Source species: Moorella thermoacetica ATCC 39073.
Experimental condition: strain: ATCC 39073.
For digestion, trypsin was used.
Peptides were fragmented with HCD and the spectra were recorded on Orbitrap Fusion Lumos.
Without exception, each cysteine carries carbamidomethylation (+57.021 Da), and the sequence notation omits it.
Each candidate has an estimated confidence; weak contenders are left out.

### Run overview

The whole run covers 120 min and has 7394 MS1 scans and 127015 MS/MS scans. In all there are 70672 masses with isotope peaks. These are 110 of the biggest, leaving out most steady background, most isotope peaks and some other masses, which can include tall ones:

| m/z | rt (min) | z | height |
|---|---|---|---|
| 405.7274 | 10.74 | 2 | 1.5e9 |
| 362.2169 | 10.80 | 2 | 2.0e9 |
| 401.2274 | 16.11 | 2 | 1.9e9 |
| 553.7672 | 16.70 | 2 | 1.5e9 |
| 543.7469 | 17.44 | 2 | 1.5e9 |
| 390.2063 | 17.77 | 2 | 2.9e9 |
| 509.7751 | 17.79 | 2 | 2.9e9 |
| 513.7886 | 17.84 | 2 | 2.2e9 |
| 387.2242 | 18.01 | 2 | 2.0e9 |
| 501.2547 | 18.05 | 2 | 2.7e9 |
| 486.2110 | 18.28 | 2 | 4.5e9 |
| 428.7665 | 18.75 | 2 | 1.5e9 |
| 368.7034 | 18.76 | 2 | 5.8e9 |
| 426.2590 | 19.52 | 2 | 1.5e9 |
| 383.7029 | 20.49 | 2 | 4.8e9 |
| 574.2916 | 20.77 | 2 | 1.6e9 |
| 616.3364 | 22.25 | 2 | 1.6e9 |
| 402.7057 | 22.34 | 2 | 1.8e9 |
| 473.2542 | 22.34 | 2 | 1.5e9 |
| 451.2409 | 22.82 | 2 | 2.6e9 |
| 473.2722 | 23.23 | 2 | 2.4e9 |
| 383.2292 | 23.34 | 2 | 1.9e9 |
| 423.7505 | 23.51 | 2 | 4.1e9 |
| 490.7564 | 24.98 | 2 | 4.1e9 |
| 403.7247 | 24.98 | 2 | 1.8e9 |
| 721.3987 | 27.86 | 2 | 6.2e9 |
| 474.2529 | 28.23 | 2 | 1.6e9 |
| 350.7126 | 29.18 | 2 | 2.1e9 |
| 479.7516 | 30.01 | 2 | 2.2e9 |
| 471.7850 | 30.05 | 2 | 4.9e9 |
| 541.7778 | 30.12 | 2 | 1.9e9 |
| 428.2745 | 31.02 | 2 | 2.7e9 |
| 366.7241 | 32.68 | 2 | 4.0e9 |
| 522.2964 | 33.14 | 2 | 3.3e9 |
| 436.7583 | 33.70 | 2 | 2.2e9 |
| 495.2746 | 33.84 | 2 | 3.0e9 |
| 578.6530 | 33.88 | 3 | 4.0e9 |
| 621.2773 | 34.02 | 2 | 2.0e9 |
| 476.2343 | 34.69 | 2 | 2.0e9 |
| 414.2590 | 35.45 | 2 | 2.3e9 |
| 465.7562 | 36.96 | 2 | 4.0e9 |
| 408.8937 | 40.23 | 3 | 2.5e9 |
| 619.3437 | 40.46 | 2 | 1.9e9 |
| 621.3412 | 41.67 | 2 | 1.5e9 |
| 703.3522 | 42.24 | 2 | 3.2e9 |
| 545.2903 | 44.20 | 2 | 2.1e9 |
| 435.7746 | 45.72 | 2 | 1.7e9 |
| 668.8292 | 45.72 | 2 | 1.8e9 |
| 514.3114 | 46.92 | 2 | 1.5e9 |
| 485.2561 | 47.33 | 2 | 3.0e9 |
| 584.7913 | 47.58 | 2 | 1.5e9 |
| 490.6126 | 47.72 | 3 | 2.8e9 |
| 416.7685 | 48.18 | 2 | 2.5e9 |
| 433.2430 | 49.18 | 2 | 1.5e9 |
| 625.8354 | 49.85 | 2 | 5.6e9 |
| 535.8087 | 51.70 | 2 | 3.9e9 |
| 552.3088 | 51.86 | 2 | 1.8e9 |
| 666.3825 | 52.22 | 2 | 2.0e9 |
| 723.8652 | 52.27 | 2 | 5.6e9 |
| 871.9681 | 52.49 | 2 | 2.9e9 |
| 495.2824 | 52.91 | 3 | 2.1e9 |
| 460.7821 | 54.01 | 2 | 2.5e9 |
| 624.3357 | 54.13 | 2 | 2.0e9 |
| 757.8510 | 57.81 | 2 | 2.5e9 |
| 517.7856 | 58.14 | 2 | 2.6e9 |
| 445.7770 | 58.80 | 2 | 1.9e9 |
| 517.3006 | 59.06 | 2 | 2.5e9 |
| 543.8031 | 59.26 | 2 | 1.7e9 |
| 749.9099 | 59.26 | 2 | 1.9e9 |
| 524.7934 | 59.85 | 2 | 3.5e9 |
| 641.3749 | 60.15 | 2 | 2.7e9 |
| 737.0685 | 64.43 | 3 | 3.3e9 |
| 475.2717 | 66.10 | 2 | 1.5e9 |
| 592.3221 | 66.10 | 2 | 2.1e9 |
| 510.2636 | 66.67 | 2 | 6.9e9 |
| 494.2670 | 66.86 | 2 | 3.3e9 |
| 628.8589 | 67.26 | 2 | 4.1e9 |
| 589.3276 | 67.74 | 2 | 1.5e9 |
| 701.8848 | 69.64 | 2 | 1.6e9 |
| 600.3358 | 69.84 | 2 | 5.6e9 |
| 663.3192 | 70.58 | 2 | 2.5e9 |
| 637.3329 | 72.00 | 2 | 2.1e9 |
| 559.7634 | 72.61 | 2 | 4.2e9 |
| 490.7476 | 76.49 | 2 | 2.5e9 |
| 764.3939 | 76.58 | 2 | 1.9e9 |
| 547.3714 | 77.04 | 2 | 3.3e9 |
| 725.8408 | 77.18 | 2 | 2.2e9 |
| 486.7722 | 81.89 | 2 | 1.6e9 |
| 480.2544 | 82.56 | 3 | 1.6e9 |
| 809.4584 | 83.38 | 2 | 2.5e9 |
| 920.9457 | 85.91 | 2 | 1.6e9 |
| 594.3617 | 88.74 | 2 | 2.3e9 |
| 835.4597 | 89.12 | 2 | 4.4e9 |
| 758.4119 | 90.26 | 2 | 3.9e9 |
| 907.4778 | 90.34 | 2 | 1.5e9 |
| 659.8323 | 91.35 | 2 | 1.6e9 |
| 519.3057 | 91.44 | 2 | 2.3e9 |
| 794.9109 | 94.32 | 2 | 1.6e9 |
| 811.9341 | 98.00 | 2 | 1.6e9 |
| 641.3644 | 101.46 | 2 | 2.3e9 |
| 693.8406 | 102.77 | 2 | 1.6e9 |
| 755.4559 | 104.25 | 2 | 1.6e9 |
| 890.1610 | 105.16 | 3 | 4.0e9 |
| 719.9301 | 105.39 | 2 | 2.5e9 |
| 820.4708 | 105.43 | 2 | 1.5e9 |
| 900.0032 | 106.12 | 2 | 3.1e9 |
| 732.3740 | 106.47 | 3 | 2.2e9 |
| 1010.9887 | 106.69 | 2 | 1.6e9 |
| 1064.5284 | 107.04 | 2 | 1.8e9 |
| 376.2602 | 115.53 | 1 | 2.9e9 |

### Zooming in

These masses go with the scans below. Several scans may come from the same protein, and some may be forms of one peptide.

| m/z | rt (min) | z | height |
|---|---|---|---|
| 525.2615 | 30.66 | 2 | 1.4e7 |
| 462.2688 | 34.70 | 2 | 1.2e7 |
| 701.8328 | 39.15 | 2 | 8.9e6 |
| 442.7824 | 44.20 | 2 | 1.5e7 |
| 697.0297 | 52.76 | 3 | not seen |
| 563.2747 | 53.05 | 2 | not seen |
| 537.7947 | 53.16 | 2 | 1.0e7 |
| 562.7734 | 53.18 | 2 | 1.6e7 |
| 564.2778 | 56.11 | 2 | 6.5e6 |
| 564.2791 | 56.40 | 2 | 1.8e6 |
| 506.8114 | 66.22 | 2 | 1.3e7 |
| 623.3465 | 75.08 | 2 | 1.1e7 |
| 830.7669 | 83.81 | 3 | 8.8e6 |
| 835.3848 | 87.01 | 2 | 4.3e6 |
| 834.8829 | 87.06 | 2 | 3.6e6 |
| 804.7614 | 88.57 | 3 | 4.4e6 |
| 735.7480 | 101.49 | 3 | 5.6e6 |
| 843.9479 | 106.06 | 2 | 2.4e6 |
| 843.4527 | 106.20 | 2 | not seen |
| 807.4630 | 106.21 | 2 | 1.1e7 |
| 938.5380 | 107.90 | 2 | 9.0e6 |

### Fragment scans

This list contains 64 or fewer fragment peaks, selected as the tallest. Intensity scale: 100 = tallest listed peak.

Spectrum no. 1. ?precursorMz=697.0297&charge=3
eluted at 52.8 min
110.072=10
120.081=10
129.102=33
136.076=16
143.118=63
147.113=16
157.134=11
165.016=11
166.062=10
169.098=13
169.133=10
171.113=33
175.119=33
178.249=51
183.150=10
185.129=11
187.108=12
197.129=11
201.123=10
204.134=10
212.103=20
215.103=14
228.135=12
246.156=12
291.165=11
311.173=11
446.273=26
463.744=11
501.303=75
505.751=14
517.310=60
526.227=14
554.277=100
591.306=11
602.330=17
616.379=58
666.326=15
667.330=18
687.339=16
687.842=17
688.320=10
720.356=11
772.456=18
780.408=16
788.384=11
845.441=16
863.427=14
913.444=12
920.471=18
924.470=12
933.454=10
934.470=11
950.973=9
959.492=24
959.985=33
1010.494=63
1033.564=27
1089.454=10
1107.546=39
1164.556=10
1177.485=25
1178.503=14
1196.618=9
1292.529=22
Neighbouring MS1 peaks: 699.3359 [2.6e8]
Fragment assignments: 147.11 is y1+, 204.13 is y2+, 591.31 is y7+, 720.36 is y8+, 920.47 is y10+, 1033.56 is y11+, 1196.62 is y12+, 667.33 is y13++, 788.38 is y16++, 959.49 is y20++, 171.11 is b2+, 129.10 is y1-H2O+, 187.11 is y2-NH3+, 950.97 is y20-NH3++, 311.17 is b4-H2O+, 934.47 is b20-NH3++, 143.12 is a2+, 110.07 is H immonium, 136.08 is Y immonium
Best match: AVASALAGNHYLTVEAGTGTGK at M+1
ID confidence: 85%
Competing matches: other, probability 15%

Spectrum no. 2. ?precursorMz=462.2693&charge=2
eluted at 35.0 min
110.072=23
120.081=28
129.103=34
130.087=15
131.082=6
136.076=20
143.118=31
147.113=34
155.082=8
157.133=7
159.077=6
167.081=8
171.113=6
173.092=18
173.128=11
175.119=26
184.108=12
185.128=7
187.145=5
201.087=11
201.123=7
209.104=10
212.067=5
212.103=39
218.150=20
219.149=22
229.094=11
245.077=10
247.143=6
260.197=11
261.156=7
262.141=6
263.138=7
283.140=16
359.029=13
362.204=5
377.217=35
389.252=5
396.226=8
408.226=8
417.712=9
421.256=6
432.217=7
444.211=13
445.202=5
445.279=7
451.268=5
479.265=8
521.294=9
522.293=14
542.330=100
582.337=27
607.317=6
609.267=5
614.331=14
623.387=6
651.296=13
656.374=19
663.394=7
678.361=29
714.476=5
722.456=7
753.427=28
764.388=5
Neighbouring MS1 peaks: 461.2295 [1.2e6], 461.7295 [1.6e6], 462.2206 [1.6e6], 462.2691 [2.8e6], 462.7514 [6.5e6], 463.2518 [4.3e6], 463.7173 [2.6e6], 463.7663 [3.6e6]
Fragment assignments: 147.11 is y1+, 260.20 is y2+, 445.28 is y4+, 542.33 is y5+, 656.37 is y6+, 753.43 is y7+, 377.22 is y7++, 171.11 is b2+, 479.27 is b5+, 129.10 is y1-H2O+, 130.09 is y1-NH3+, 143.12 is a2+, 451.27 is a5+, 283.14 is internal-PGQ, 396.23 is internal-PGQL
Best match: GLPNPGQLK
ID confidence: 99%
Competing matches: none
Apparently also in the isolation window: FVAQAFGGK (2+, m/z 462.75): 247.14 is b2+, 261.16 is y3+, 408.23 is y4+, 607.32 is y6+, 678.36 is y7+

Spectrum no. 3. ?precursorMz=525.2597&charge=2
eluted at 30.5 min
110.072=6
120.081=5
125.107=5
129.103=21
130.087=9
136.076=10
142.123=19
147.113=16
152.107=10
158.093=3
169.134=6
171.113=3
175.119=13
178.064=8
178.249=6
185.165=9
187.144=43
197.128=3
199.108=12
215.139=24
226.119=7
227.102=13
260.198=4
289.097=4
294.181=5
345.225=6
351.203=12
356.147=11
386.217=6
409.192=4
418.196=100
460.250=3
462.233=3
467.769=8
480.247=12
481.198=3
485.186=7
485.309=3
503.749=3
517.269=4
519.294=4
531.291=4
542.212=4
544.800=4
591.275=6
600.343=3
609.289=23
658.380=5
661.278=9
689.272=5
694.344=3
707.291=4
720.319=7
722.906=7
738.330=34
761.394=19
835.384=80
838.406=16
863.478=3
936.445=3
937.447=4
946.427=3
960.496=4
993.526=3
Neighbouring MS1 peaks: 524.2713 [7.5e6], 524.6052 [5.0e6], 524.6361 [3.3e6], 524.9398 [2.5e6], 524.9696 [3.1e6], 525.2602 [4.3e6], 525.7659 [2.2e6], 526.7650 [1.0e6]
Fragment assignments: 147.11 is y1+, 294.18 is y2+, 351.20 is y3+, 480.25 is y4+, 609.29 is y5+, 738.33 is y6+, 835.38 is y7+, 418.20 is y7++, 215.14 is b2+, 129.10 is y1-H2O+, 130.09 is y1-NH3+, 462.23 is y4-H2O+, 591.28 is y5-H2O+, 720.32 is y6-H2O+, 409.19 is y7-H2O++, 197.13 is b2-H2O+, 187.14 is a2+, 171.11 is internal-TP-CO, 199.11 is internal-TP, 227.10 is internal-PE, 356.15 is internal-PEE, 485.19 is internal-PEEE, 542.21 is internal-PEEEG, 120.08 is F immonium
Best match: LTPEEEGFK
ID confidence: 99%
Competing matches: none
Apparently also in the isolation window: LVGSYADAVR (2+, m/z 525.78): 175.12 is y1+, 345.23 is y3+, 460.25 is y4+, 531.29 is y5+, 838.41 is y8+

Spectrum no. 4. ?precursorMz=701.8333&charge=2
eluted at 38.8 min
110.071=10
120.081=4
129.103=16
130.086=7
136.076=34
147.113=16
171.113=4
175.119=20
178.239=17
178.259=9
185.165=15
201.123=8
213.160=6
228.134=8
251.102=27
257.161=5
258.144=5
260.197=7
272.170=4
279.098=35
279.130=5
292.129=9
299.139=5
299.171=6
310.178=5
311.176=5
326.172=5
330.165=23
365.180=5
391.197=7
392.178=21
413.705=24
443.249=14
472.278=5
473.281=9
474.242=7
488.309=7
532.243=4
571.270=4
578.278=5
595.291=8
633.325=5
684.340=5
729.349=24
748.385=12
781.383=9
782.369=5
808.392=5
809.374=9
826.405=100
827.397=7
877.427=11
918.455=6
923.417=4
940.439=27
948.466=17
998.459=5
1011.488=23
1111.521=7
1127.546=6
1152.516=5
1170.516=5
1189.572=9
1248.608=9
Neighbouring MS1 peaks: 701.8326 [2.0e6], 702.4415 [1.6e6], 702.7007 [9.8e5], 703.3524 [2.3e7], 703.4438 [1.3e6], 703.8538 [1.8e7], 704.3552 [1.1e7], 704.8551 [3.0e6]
Fragment assignments: 175.12 is y1+, 729.35 is y7+, 365.18 is y7++, 826.41 is y8+, 413.71 is y8++, 940.44 is y9+, 1011.49 is y10+, 279.10 is b2+, 392.18 is b3+, 808.39 is y8-H2O+, 809.37 is y8-NH3+, 923.42 is y9-NH3+, 251.10 is a2+, 299.17 is internal-LAN, 136.08 is Y immonium
Best match: DYLANPPAGEAER
ID confidence: 99%
Competing matches: none

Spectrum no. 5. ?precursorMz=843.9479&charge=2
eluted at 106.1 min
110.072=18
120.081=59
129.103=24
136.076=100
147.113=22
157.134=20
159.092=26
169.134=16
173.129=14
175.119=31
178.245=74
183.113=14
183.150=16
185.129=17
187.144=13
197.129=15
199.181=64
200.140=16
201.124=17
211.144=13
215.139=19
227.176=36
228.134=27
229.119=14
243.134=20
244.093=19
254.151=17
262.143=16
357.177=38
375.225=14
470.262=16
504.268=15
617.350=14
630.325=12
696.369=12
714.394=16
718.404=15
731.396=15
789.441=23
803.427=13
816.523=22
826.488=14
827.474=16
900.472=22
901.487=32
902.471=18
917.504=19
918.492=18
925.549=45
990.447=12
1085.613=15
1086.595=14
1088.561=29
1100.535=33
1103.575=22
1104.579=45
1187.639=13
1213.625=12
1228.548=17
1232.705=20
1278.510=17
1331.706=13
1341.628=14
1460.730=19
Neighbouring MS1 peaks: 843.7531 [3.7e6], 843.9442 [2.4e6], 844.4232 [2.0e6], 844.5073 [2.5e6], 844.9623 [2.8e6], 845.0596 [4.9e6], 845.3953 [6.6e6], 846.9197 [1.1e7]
Fragment assignments: 147.11 is y1+, 262.14 is y2+, 375.23 is y3+, 504.27 is y4+, 617.35 is y5+, 718.40 is y6+, 789.44 is y7+, 918.49 is y8+, 1104.58 is y9+, 1331.71 is y11+, 1460.73 is y12+, 227.18 is b2+, 470.26 is b4+, 129.10 is y1-H2O+, 900.47 is y8-H2O+, 199.18 is a2+, 357.18 is internal-LEN, 159.09 is W immonium
Best match: LLENLWQ(deam)ATLELDK
ID confidence: 65%
Competing matches: LLEN(deam)LWQATLELDK, probability 30%

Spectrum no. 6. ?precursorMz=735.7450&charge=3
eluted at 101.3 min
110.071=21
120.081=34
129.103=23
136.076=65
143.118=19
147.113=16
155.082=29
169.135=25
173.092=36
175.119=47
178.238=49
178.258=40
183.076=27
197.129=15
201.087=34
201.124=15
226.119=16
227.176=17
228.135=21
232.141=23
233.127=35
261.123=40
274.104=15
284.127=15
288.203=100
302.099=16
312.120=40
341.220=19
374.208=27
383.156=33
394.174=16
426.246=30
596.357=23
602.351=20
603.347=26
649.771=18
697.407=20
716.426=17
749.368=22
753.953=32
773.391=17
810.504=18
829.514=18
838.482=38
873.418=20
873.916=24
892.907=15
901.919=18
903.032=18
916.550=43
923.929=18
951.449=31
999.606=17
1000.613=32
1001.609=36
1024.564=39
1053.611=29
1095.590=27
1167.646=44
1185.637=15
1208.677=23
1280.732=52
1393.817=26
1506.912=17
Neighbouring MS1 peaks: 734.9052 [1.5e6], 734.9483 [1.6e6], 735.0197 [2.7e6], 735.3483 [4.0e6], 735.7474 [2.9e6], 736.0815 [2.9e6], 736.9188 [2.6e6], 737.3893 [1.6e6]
Fragment assignments: 175.12 is y1+, 288.20 is y2+, 603.35 is y5+, 716.43 is y6+, 829.51 is y7+, 916.55 is y8+, 1053.61 is y9+, 1167.65 is y10+, 1280.73 is y11+, 1393.82 is y12+, 697.41 is y12++, 1506.91 is y13+, 753.95 is y13++, 810.50 is y14++, 903.03 is y16++, 201.09 is b2+, 183.08 is b2-H2O+, 312.12 is b3-H2O+, 383.16 is b4-H2O+, 173.09 is a2+, 341.22 is internal-NIL, 110.07 is H immonium
Best match: EAEAANILILNHSLLLSDIR
ID confidence: 99%
Competing matches: none

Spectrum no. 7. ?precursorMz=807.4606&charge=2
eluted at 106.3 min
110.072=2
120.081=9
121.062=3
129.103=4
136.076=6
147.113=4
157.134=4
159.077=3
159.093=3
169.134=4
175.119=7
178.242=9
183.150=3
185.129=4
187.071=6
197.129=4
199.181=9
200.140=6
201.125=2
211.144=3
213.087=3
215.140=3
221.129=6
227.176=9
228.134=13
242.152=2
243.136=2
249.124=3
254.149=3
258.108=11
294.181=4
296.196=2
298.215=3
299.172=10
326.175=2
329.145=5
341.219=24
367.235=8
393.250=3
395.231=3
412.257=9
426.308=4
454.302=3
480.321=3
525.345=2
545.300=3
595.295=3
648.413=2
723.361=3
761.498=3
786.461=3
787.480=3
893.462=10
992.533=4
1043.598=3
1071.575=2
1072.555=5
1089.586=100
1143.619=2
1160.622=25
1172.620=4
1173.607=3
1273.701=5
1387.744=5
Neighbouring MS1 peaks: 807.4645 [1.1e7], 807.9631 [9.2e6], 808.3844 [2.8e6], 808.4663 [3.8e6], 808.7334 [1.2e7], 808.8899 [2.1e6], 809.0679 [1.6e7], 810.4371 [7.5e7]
Fragment assignments: 175.12 is y1+, 595.30 is y4+, 723.36 is y5+, 893.46 is y7+, 992.53 is y8+, 1089.59 is y9+, 545.30 is y9++, 1160.62 is y10+, 1273.70 is y11+, 1387.74 is y12+, 227.18 is b2+, 341.22 is b3+, 454.30 is b4+, 525.35 is b5+, 1071.58 is y9-H2O+, 1072.56 is y9-NH3+, 199.18 is a2+, 426.31 is a4+, 157.13 is internal-LA-CO, 169.13 is internal-PV-CO, 185.13 is internal-LA, 197.13 is internal-PV, 200.14 is internal-LN-CO, 228.13 is internal-LN, 242.15 is internal-LQ, 254.15 is internal-PVG, 299.17 is internal-NLA, 367.24 is internal-PVGL, 412.26 is internal-LNLA, 120.08 is F immonium, 159.09 is W immonium
Best match: LLNLAPVGLQSWFR
ID confidence: 99%
Competing matches: none

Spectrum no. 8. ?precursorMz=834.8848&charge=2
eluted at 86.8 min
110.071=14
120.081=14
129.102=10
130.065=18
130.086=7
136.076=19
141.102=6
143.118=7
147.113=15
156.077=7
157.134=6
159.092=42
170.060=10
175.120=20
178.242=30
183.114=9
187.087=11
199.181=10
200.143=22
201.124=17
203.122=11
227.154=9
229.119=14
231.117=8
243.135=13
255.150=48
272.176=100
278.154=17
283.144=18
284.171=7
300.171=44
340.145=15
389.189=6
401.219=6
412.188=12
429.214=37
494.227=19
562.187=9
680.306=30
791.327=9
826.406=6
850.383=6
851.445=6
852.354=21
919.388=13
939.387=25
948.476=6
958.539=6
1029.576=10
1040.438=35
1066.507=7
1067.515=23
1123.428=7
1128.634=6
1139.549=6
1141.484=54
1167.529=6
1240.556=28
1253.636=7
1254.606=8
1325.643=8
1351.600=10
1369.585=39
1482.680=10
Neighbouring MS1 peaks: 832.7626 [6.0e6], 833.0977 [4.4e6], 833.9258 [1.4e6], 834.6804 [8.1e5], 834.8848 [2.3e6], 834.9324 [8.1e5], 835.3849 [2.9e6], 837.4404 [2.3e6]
Fragment assignments: 147.11 is y1+, 278.15 is y2+, 494.23 is y4+, 680.31 is y5+, 852.35 is y7+, 939.39 is y8+, 1040.44 is y9+, 1141.48 is y10+, 1240.56 is y11+, 1369.59 is y12+, 1482.68 is y13+, 300.17 is b2+, 429.21 is b3+, 129.10 is y1-H2O+, 130.09 is y1-NH3+, 389.19 is y3-H2O+, 1351.60 is y12-H2O+, 272.18 is a2+, 401.22 is a3+, 183.11 is internal-VT-H2O, 201.12 is internal-VT, 229.12 is internal-EV, 243.14 is internal-LE, 159.09 is W immonium
Best match: WLEVTTSGDWSEMK
ID confidence: 99%
Competing matches: none

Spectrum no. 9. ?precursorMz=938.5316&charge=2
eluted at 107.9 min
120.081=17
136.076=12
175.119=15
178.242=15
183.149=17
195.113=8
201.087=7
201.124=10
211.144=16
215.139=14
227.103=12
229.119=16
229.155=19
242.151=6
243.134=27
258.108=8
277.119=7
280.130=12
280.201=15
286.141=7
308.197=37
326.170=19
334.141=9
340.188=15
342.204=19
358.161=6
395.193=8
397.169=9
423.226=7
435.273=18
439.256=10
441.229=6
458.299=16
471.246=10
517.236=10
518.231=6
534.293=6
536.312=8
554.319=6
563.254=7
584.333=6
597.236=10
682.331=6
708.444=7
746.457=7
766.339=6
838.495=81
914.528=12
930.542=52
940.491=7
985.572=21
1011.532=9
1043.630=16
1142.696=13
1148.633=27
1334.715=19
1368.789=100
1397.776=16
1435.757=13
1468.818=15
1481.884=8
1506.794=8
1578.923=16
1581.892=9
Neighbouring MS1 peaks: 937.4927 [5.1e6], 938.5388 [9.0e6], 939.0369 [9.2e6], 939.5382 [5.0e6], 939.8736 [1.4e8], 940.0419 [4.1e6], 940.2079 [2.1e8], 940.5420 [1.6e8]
Fragment assignments: 175.12 is y1+, 435.27 is y3+, 930.54 is y8+, 1043.63 is y9+, 1142.70 is y10+, 1368.79 is y12+, 1481.88 is y13+, 1578.92 is y14+, 838.50 is y15++, 201.09 is b2+, 395.19 is b4+, 280.13 is b3-H2O+, 308.20 is internal-PPL, 326.17 is internal-PEV, 340.19 is internal-LPE, 342.20 is internal-EVL, 439.26 is internal-LPEV, 534.29 is internal-PPLPE, 536.31 is internal-PLPEV, 120.08 is F immonium
Best match: EAPPLPEVLPGLLDLFR
ID confidence: 99%
Competing matches: none
Apparently also in the isolation window: LAGEATWYAAEIIEALR (2+, m/z 939.00): 242.15 is b3+, 914.53 is y8+, 985.57 is y9+, 1148.63 is y10+, 1334.72 is y11+, 1435.76 is y12+, 1506.79 is y13+

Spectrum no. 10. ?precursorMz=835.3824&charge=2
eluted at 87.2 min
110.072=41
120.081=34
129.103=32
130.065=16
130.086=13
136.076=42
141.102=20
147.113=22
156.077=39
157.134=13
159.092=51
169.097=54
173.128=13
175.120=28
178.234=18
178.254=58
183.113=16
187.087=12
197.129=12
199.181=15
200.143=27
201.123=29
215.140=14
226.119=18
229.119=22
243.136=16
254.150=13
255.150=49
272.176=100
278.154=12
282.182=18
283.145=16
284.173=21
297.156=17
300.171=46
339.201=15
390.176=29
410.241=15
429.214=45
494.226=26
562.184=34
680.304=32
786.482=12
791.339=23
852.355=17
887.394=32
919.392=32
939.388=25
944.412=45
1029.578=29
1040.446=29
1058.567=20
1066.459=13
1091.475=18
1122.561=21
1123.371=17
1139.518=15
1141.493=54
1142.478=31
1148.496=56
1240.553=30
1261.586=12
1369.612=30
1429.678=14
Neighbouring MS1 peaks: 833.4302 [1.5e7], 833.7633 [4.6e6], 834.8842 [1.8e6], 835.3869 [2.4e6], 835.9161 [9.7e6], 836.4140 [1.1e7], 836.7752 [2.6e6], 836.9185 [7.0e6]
Fragment assignments: 147.11 is y1+, 278.15 is y2+, 494.23 is y4+, 680.30 is y5+, 852.36 is y7+, 939.39 is y8+, 1040.45 is y9+, 1141.49 is y10+, 1240.55 is y11+, 300.17 is b2+, 429.21 is b3+, 129.10 is y1-H2O+, 130.09 is y1-NH3+, 272.18 is a2+, 159.09 is W immonium
Best match: WLEVTTSGDWSEMK at M+1
ID confidence: 99%
Competing matches: none

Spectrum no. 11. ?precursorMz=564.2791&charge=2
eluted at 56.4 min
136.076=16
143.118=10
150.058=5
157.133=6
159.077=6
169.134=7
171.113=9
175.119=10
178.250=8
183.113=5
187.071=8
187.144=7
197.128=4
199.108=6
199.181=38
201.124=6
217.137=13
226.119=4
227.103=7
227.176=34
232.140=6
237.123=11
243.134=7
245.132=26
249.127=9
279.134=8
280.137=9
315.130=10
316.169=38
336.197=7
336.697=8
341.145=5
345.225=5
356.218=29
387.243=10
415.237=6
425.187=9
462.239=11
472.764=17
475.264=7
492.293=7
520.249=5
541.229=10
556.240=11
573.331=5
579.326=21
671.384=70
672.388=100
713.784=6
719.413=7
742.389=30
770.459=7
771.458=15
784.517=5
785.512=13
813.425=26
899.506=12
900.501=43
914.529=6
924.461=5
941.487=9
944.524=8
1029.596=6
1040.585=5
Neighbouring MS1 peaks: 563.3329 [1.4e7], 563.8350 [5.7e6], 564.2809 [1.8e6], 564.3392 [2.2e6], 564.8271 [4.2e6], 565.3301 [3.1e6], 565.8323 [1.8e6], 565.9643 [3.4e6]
Fragment assignments: 175.12 is y1+, 232.14 is y2+, 345.23 is y3+, 492.29 is y4+, 579.33 is y5+, 742.39 is y6+, 813.43 is y7+, 941.49 is y8+, 187.07 is b2+, 315.13 is b3+, 475.26 is y4-NH3+, 924.46 is y8-NH3+, 462.24 is y8-H2O++, 159.08 is a2+, 136.08 is Y immonium
Best match: GEQAYSFLGR
ID confidence: 99%
Competing matches: none

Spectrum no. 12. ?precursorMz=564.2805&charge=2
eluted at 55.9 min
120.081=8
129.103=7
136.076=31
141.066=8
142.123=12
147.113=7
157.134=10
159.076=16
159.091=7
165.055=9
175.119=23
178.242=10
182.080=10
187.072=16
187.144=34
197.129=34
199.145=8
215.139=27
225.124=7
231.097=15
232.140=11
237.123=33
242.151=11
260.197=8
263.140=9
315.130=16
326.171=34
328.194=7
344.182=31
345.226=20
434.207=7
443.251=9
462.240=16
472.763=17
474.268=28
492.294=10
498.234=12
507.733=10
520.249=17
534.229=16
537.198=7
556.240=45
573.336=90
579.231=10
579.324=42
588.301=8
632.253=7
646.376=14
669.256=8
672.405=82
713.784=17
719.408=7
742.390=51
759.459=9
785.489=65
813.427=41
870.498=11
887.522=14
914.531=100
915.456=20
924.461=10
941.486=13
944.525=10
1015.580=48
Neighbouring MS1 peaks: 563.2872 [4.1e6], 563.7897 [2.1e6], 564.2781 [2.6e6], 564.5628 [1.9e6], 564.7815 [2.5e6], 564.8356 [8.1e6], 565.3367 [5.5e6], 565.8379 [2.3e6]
The same precursor as scan 11 and at about the same time. The peaks in common include scan 11's y1+, y2+, y3+, y4+, y5+, y6+, y7+ and y8+.
Fragment assignments: 175.12 is y1+, 232.14 is y2+, 345.23 is y3+, 492.29 is y4+, 579.32 is y5+, 742.39 is y6+, 813.43 is y7+, 941.49 is y8+, 187.07 is b2+, 315.13 is b3+, 328.19 is y3-NH3+, 924.46 is y8-NH3+, 462.24 is y8-H2O++, 159.08 is a2+, 120.08 is F immonium, 136.08 is Y immonium
Best match: GEQAYSFLGR
ID confidence: 99%
Competing matches: none
Apparently also in the isolation window: ITELVVEVAR (2+, m/z 564.83): 215.14 is b2+, 344.18 is b3+, 474.27 is y4+, 573.34 is y5+, 672.41 is y6+, 785.49 is y7+, 914.53 is y8+, 1015.58 is y9+

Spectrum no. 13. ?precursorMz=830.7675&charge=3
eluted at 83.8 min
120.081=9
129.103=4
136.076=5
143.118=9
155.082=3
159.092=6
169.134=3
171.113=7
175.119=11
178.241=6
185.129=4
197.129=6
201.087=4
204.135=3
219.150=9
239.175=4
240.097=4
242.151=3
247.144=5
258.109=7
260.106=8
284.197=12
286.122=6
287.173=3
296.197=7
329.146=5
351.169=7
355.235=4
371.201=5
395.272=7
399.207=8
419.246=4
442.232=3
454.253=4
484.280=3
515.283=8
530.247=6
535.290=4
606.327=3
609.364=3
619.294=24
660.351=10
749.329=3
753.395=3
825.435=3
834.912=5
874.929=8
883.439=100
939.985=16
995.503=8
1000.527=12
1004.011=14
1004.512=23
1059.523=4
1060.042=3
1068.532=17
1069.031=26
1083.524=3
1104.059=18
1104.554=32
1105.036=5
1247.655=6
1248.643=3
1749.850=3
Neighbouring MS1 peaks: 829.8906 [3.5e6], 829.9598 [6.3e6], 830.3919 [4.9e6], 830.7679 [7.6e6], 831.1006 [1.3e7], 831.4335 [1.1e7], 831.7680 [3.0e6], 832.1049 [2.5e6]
Fragment assignments: 175.12 is y1+, 419.25 is y3+, 1000.53 is y8+, 660.35 is y10++, 834.91 is y13++, 883.44 is y14++, 939.99 is y15++, 1004.01 is y16++, 1068.53 is y17++, 1104.06 is y18++, 171.11 is b2+, 284.20 is b3+, 355.24 is b4+, 484.28 is b5+, 874.93 is y14-NH3++, 995.50 is y16-NH3++, 1059.52 is y17-H2O++, 143.12 is a2+, 155.08 is internal-PG, 185.13 is internal-LA, 201.09 is internal-AE, 240.10 is internal-EQ-H2O, 242.15 is internal-QI, 258.11 is internal-EQ, 329.15 is internal-AEQ, 442.23 is internal-LAEQ, 136.08 is Y immonium, 1004.51 is y16++ isotope, 1069.03 is y17++ isotope, 1104.55 is y18++ isotope
Best match: GLLAEQIPGYEYRPQQVEMLR
ID confidence: 99%
Competing matches: none

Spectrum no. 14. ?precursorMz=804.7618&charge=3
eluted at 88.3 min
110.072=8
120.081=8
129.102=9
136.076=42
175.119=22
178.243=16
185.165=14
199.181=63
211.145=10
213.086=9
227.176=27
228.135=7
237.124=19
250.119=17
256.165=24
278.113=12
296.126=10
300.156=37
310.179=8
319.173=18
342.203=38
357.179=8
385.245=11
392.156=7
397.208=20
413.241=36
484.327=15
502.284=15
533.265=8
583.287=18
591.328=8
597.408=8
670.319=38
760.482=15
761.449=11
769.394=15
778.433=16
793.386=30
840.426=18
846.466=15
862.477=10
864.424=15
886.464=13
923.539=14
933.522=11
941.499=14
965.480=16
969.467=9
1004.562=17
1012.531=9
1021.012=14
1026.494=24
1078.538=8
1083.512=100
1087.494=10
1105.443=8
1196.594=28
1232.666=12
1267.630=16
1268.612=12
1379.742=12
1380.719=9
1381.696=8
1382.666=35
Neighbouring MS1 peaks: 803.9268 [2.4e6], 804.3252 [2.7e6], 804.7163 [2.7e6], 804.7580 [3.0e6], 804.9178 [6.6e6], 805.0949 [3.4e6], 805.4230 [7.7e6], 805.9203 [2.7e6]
Fragment assignments: 175.12 is y1+, 591.33 is y5+, 862.48 is y8+, 933.52 is y9+, 1004.56 is y10+, 1232.67 is y12+, 1379.74 is y13+, 886.46 is y17++, 965.48 is y19++, 256.17 is b3+, 1021.01 is y20-NH3++, 110.07 is H immonium, 120.08 is F immonium
Best match: AALVQGTPASHFEVAATGLFAPTR
ID confidence: 90%
Competing matches: none
Apparently also in the isolation window: LIDALGGEAVSWSYK (2+, m/z 804.92): 227.18 is b2+, 310.18 is y2+, 342.20 is b3+, 397.21 is y3+, 413.24 is b4+, 583.29 is y4+, 670.32 is y5+, 769.39 is y6+, 840.43 is y7+, 969.47 is y8+, 1026.49 is y9+, 1083.51 is y10+, 1196.59 is y11+, 1267.63 is y12+, 1382.67 is y13+

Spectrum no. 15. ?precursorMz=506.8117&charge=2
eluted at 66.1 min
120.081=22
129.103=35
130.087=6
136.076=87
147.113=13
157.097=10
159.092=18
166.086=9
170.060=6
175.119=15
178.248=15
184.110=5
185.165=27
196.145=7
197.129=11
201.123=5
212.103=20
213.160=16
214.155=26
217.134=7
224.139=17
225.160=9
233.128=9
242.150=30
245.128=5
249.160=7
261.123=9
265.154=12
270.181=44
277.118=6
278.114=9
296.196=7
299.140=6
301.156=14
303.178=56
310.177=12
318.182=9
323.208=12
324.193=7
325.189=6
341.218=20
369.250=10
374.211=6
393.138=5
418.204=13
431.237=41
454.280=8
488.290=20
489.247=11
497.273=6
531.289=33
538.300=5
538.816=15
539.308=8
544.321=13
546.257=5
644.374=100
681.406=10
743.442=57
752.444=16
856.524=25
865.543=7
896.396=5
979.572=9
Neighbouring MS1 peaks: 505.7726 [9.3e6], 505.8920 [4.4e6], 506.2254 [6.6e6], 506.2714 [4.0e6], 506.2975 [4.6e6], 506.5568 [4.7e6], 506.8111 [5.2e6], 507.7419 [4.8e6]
Fragment assignments: 175.12 is y1+, 303.18 is y2+, 418.20 is y3+, 531.29 is y4+, 644.37 is y5+, 743.44 is y6+, 856.52 is y7+, 157.10 is b2+, 270.18 is b3+, 369.25 is b4+, 129.10 is a2+
Best match: GVLVILDQR
ID confidence: 99%
Competing matches: none
Apparently also in the isolation window: GGYYPNLANLGHLK (3+, m/z 506.27): 147.11 is y1+, 278.11 is b3+, 454.28 is y4+, 681.41 is y6+, 752.44 is y7+, 979.57 is y9+

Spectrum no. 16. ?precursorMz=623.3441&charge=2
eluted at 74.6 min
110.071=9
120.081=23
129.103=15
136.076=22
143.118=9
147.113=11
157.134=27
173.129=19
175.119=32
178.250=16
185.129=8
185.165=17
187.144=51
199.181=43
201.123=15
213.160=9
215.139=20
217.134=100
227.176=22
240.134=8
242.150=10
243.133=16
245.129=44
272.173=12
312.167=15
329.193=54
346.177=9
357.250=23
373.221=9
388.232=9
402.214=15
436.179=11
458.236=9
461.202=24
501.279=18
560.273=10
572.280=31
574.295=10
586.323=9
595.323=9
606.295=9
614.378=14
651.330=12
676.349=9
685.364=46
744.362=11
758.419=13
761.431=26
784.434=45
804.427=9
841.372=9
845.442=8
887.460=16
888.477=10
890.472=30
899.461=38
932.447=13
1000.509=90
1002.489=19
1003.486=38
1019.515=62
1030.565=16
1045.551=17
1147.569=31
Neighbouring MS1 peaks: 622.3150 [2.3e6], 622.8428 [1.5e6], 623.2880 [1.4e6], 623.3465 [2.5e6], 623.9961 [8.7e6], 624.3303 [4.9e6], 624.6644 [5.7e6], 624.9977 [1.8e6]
Fragment assignments: 175.12 is y1+, 272.17 is y2+, 373.22 is y3+, 501.28 is y4+, 761.43 is y6+, 890.47 is y7+, 1019.52 is y8+, 227.18 is b2+, 1002.49 is y8-NH3+, 199.18 is a2+, 120.08 is F immonium
Best match: LLEEFIQTPR
ID confidence: 99%
Competing matches: none

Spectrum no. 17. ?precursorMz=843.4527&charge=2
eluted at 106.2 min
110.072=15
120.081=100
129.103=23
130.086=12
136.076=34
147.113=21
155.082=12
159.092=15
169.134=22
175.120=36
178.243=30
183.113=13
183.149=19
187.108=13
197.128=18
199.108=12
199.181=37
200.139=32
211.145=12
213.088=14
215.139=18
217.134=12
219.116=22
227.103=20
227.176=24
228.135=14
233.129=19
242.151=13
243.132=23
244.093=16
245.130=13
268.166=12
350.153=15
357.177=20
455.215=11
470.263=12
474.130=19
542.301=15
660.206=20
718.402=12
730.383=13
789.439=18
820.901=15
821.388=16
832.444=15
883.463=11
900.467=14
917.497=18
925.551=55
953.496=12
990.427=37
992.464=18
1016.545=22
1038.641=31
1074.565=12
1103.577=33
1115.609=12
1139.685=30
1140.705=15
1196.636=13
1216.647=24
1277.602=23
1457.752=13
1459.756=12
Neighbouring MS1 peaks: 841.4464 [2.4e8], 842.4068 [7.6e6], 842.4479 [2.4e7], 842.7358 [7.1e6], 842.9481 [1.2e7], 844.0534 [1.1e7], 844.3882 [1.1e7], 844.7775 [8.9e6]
Fragment assignments: 147.11 is y1+, 718.40 is y6+, 789.44 is y7+, 917.50 is y8+, 1103.58 is y9+, 1459.76 is y12+, 730.38 is y12++, 227.18 is b2+, 470.26 is b4+, 129.10 is y1-H2O+, 130.09 is y1-NH3+, 900.47 is y8-NH3+, 199.18 is a2+, 357.18 is internal-LEN, 159.09 is W immonium
Best match: LLENLWQATLELDK
ID confidence: 90%
Competing matches: none

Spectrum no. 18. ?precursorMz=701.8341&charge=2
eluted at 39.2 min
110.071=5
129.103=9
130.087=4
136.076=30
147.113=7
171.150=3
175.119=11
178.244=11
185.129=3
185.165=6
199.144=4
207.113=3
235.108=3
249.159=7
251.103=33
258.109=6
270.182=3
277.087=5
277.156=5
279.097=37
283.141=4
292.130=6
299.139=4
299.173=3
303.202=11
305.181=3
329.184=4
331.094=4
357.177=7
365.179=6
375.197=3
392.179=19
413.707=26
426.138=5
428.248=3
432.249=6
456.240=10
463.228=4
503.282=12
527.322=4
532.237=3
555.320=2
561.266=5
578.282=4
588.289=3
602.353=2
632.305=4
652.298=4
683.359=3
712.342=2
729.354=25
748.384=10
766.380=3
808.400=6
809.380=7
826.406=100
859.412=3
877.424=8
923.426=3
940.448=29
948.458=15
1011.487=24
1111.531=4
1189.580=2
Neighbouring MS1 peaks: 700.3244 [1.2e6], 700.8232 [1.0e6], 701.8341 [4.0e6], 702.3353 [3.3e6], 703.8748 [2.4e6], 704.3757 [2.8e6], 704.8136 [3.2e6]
Same precursor as scan 4 and at about the same time. The peaks in common include that scan's b3+, y1+, y7+, y7++, y8+, y8++, y9+ and y10+.
Fragment assignments: 175.12 is y1+, 375.20 is y3+, 561.27 is y5+, 632.31 is y6+, 729.35 is y7+, 365.18 is y7++, 826.41 is y8+, 413.71 is y8++, 940.45 is y9+, 1011.49 is y10+, 279.10 is b2+, 392.18 is b3+, 808.40 is y8-H2O+, 809.38 is y8-NH3+, 923.43 is y9-NH3+, 251.10 is a2+, 185.13 is internal-LA, 249.16 is internal-YL-CO, 258.11 is internal-AGE, 277.16 is internal-YL, 283.14 is internal-ANP, 299.17 is internal-LAN, 136.08 is Y immonium
Best match: DYLANPPAGEAER
ID confidence: 99%
Competing matches: none

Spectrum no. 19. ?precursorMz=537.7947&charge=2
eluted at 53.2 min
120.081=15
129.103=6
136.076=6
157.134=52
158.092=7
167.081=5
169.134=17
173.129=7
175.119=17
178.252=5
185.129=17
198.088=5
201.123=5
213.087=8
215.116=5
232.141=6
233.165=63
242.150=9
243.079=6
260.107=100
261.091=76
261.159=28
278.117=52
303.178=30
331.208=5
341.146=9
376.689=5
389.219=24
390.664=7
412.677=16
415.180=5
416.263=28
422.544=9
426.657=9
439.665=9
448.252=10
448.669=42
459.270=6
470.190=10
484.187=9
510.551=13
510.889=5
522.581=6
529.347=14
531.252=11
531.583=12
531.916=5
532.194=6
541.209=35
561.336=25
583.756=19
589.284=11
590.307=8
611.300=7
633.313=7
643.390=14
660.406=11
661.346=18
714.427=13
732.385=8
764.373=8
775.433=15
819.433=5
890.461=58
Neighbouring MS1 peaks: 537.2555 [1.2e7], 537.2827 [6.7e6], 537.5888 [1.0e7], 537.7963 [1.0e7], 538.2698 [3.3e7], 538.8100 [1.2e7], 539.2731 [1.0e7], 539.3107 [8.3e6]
Fragment assignments: 175.12 is y1+, 448.25 is y4+, 561.34 is y5+, 660.41 is y6+, 775.43 is y7+, 890.46 is y8+, 185.13 is b2+, 415.18 is b4+, 158.09 is y1-NH3+, 157.13 is a2+
Best match: ALDDVLTTAR
ID confidence: 99%
Competing matches: none

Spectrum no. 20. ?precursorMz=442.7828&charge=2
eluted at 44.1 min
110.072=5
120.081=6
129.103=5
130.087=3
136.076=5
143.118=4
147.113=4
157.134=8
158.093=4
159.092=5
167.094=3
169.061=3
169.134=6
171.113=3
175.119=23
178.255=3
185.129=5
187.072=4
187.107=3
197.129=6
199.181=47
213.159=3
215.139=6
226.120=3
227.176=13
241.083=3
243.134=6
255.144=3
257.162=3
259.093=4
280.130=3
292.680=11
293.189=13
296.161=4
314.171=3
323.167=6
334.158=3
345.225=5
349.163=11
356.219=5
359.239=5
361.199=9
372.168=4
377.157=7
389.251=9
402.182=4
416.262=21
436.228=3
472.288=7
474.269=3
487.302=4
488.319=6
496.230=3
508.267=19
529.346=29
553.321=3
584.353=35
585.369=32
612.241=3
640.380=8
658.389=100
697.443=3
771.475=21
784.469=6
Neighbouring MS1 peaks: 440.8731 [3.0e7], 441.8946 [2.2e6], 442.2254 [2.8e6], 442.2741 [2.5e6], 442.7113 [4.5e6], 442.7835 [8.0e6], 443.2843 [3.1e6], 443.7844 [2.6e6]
Fragment assignments: 175.12 is y1+, 345.23 is y3+, 416.26 is y4+, 529.35 is y5+, 658.39 is y6+, 771.48 is y7+, 227.18 is b2+, 356.22 is b3+, 158.09 is y1-NH3+, 257.16 is y2-NH3+, 640.38 is y6-H2O+, 199.18 is a2+, 143.12 is internal-AV-CO, 157.13 is internal-IA-CO, 171.11 is internal-AV, 185.13 is internal-IA, 215.14 is internal-IE-CO, 243.13 is internal-IE, 296.16 is internal-EIA-H2O, 314.17 is internal-EIA
Best match: IIEIAAVR
ID confidence: 99%
Competing matches: none
Apparently also in the isolation window: VSIPQIAR (2+, m/z 442.27): 187.11 is b2+, 359.24 is y3+, 487.30 is y4+, 584.35 is y5+, 784.47 is y7+

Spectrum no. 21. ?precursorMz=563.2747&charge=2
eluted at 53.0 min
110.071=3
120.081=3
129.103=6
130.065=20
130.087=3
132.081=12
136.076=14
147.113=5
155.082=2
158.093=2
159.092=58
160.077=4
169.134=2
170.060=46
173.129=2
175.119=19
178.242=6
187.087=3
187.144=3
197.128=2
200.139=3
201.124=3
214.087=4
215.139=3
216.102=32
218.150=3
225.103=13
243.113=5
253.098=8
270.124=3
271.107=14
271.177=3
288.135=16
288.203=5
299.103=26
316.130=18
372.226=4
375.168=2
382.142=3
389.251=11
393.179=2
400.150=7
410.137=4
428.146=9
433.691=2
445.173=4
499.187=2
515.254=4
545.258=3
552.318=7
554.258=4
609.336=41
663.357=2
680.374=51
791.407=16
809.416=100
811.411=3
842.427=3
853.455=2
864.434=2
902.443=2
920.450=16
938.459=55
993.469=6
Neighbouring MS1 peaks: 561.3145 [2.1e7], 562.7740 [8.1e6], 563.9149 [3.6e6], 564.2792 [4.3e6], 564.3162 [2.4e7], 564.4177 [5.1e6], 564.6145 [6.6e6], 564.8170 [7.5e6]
Fragment assignments: 175.12 is y1+, 288.20 is y2+, 389.25 is y3+, 552.32 is y4+, 609.34 is y5+, 680.37 is y6+, 809.42 is y7+, 938.46 is y8+, 316.13 is b2+, 445.17 is b3+, 158.09 is y1-NH3+, 271.18 is y2-NH3+, 372.23 is y3-NH3+, 791.41 is y7-H2O+, 920.45 is y8-H2O+, 288.14 is a2+, 554.26 is prec-NH3++, 187.14 is internal-TL-CO, 197.13 is internal-TL-H2O, 215.14 is internal-TL, 393.18 is internal-AGYT, 136.08 is Y immonium, 159.09 is W immonium
Best match: WEEAGYTLR at M+1
ID confidence: 99%
Competing matches: none

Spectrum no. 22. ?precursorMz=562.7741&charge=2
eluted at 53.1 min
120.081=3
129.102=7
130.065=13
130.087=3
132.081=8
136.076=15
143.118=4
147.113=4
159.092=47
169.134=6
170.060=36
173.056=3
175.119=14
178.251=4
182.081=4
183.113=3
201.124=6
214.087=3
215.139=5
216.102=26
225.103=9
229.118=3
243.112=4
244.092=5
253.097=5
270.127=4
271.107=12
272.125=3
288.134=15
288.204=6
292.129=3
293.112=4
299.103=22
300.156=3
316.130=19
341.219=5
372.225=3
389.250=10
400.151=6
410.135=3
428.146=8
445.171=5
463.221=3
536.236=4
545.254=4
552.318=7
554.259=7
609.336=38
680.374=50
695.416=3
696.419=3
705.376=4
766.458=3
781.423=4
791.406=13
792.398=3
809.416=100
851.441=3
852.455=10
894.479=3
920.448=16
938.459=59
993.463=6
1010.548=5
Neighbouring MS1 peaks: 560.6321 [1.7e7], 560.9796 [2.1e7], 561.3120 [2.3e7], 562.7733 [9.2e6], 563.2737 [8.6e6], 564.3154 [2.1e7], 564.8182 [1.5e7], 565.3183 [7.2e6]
Fragment assignments: 175.12 is y1+, 288.20 is y2+, 389.25 is y3+, 552.32 is y4+, 609.34 is y5+, 680.37 is y6+, 809.42 is y7+, 938.46 is y8+, 316.13 is b2+, 445.17 is b3+, 372.23 is y3-NH3+, 791.41 is y7-H2O+, 920.45 is y8-H2O+, 288.13 is a2+, 554.26 is prec-NH3++, 215.14 is internal-TL, 292.13 is internal-AGY, 136.08 is Y immonium, 159.09 is W immonium
Best match: WEEAGYTLR
ID confidence: 99%
Competing matches: none

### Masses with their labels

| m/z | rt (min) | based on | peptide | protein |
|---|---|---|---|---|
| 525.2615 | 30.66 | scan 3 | LTPEEEGFK | dinG |
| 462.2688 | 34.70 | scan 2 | GLPNPGQLK | dinG |
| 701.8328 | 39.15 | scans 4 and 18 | DYLANPPAGEAER | dinG |
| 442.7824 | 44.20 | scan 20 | IIEIAAVR | dinG |
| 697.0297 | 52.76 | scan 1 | AVASALAGNHYLTVEAGTGTGK at M+1 | dinG |
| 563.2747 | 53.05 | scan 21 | WEEAGYTLR at M+1 | dinG |
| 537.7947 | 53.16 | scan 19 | ALDDVLTTAR | dinG |
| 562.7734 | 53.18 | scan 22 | WEEAGYTLR | dinG |
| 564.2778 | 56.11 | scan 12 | GEQAYSFLGR | dinG |
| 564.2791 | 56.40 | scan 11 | GEQAYSFLGR | dinG |
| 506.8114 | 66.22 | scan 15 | GVLVILDQR | dinG |
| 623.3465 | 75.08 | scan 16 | LLEEFIQTPR | dinG |
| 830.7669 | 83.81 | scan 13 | GLLAEQIPGYEYRPQQVEMLR | dinG |
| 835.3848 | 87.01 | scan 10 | WLEVTTSGDWSEMK at M+1 | dinG |
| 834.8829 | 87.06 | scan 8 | WLEVTTSGDWSEMK | dinG |
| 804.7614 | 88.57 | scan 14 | AALVQGTPASHFEVAATGLFAPTR | dinG |
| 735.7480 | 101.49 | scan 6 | EAEAANILILNHSLLLSDIR | dinG |
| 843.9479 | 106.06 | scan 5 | LLENLWQ(deam)ATLELDK (site uncertain) | dinG |
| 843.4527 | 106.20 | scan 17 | LLENLWQATLELDK | dinG |
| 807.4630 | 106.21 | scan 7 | LLNLAPVGLQSWFR | dinG |
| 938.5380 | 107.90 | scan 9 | EAPPLPEVLPGLLDLFR | dinG |

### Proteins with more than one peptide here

- Scans 1, 2, 3, 4, 5, 6, 7, 8, 9, 10, 11, 12, 13, 14, 15, 16, 17, 18, 19, 20, 21 and 22: 17 peptides of 3'-5' exonuclease DinG (dinG, Q2RJC1). These scans cover residues 23-30, 67-83, 147-170, 176-213, 238-280, 347-359, 368-390, 419-438, 485-494, 544-552, 716-724, 787-796 and 876-884 of its 921 residues.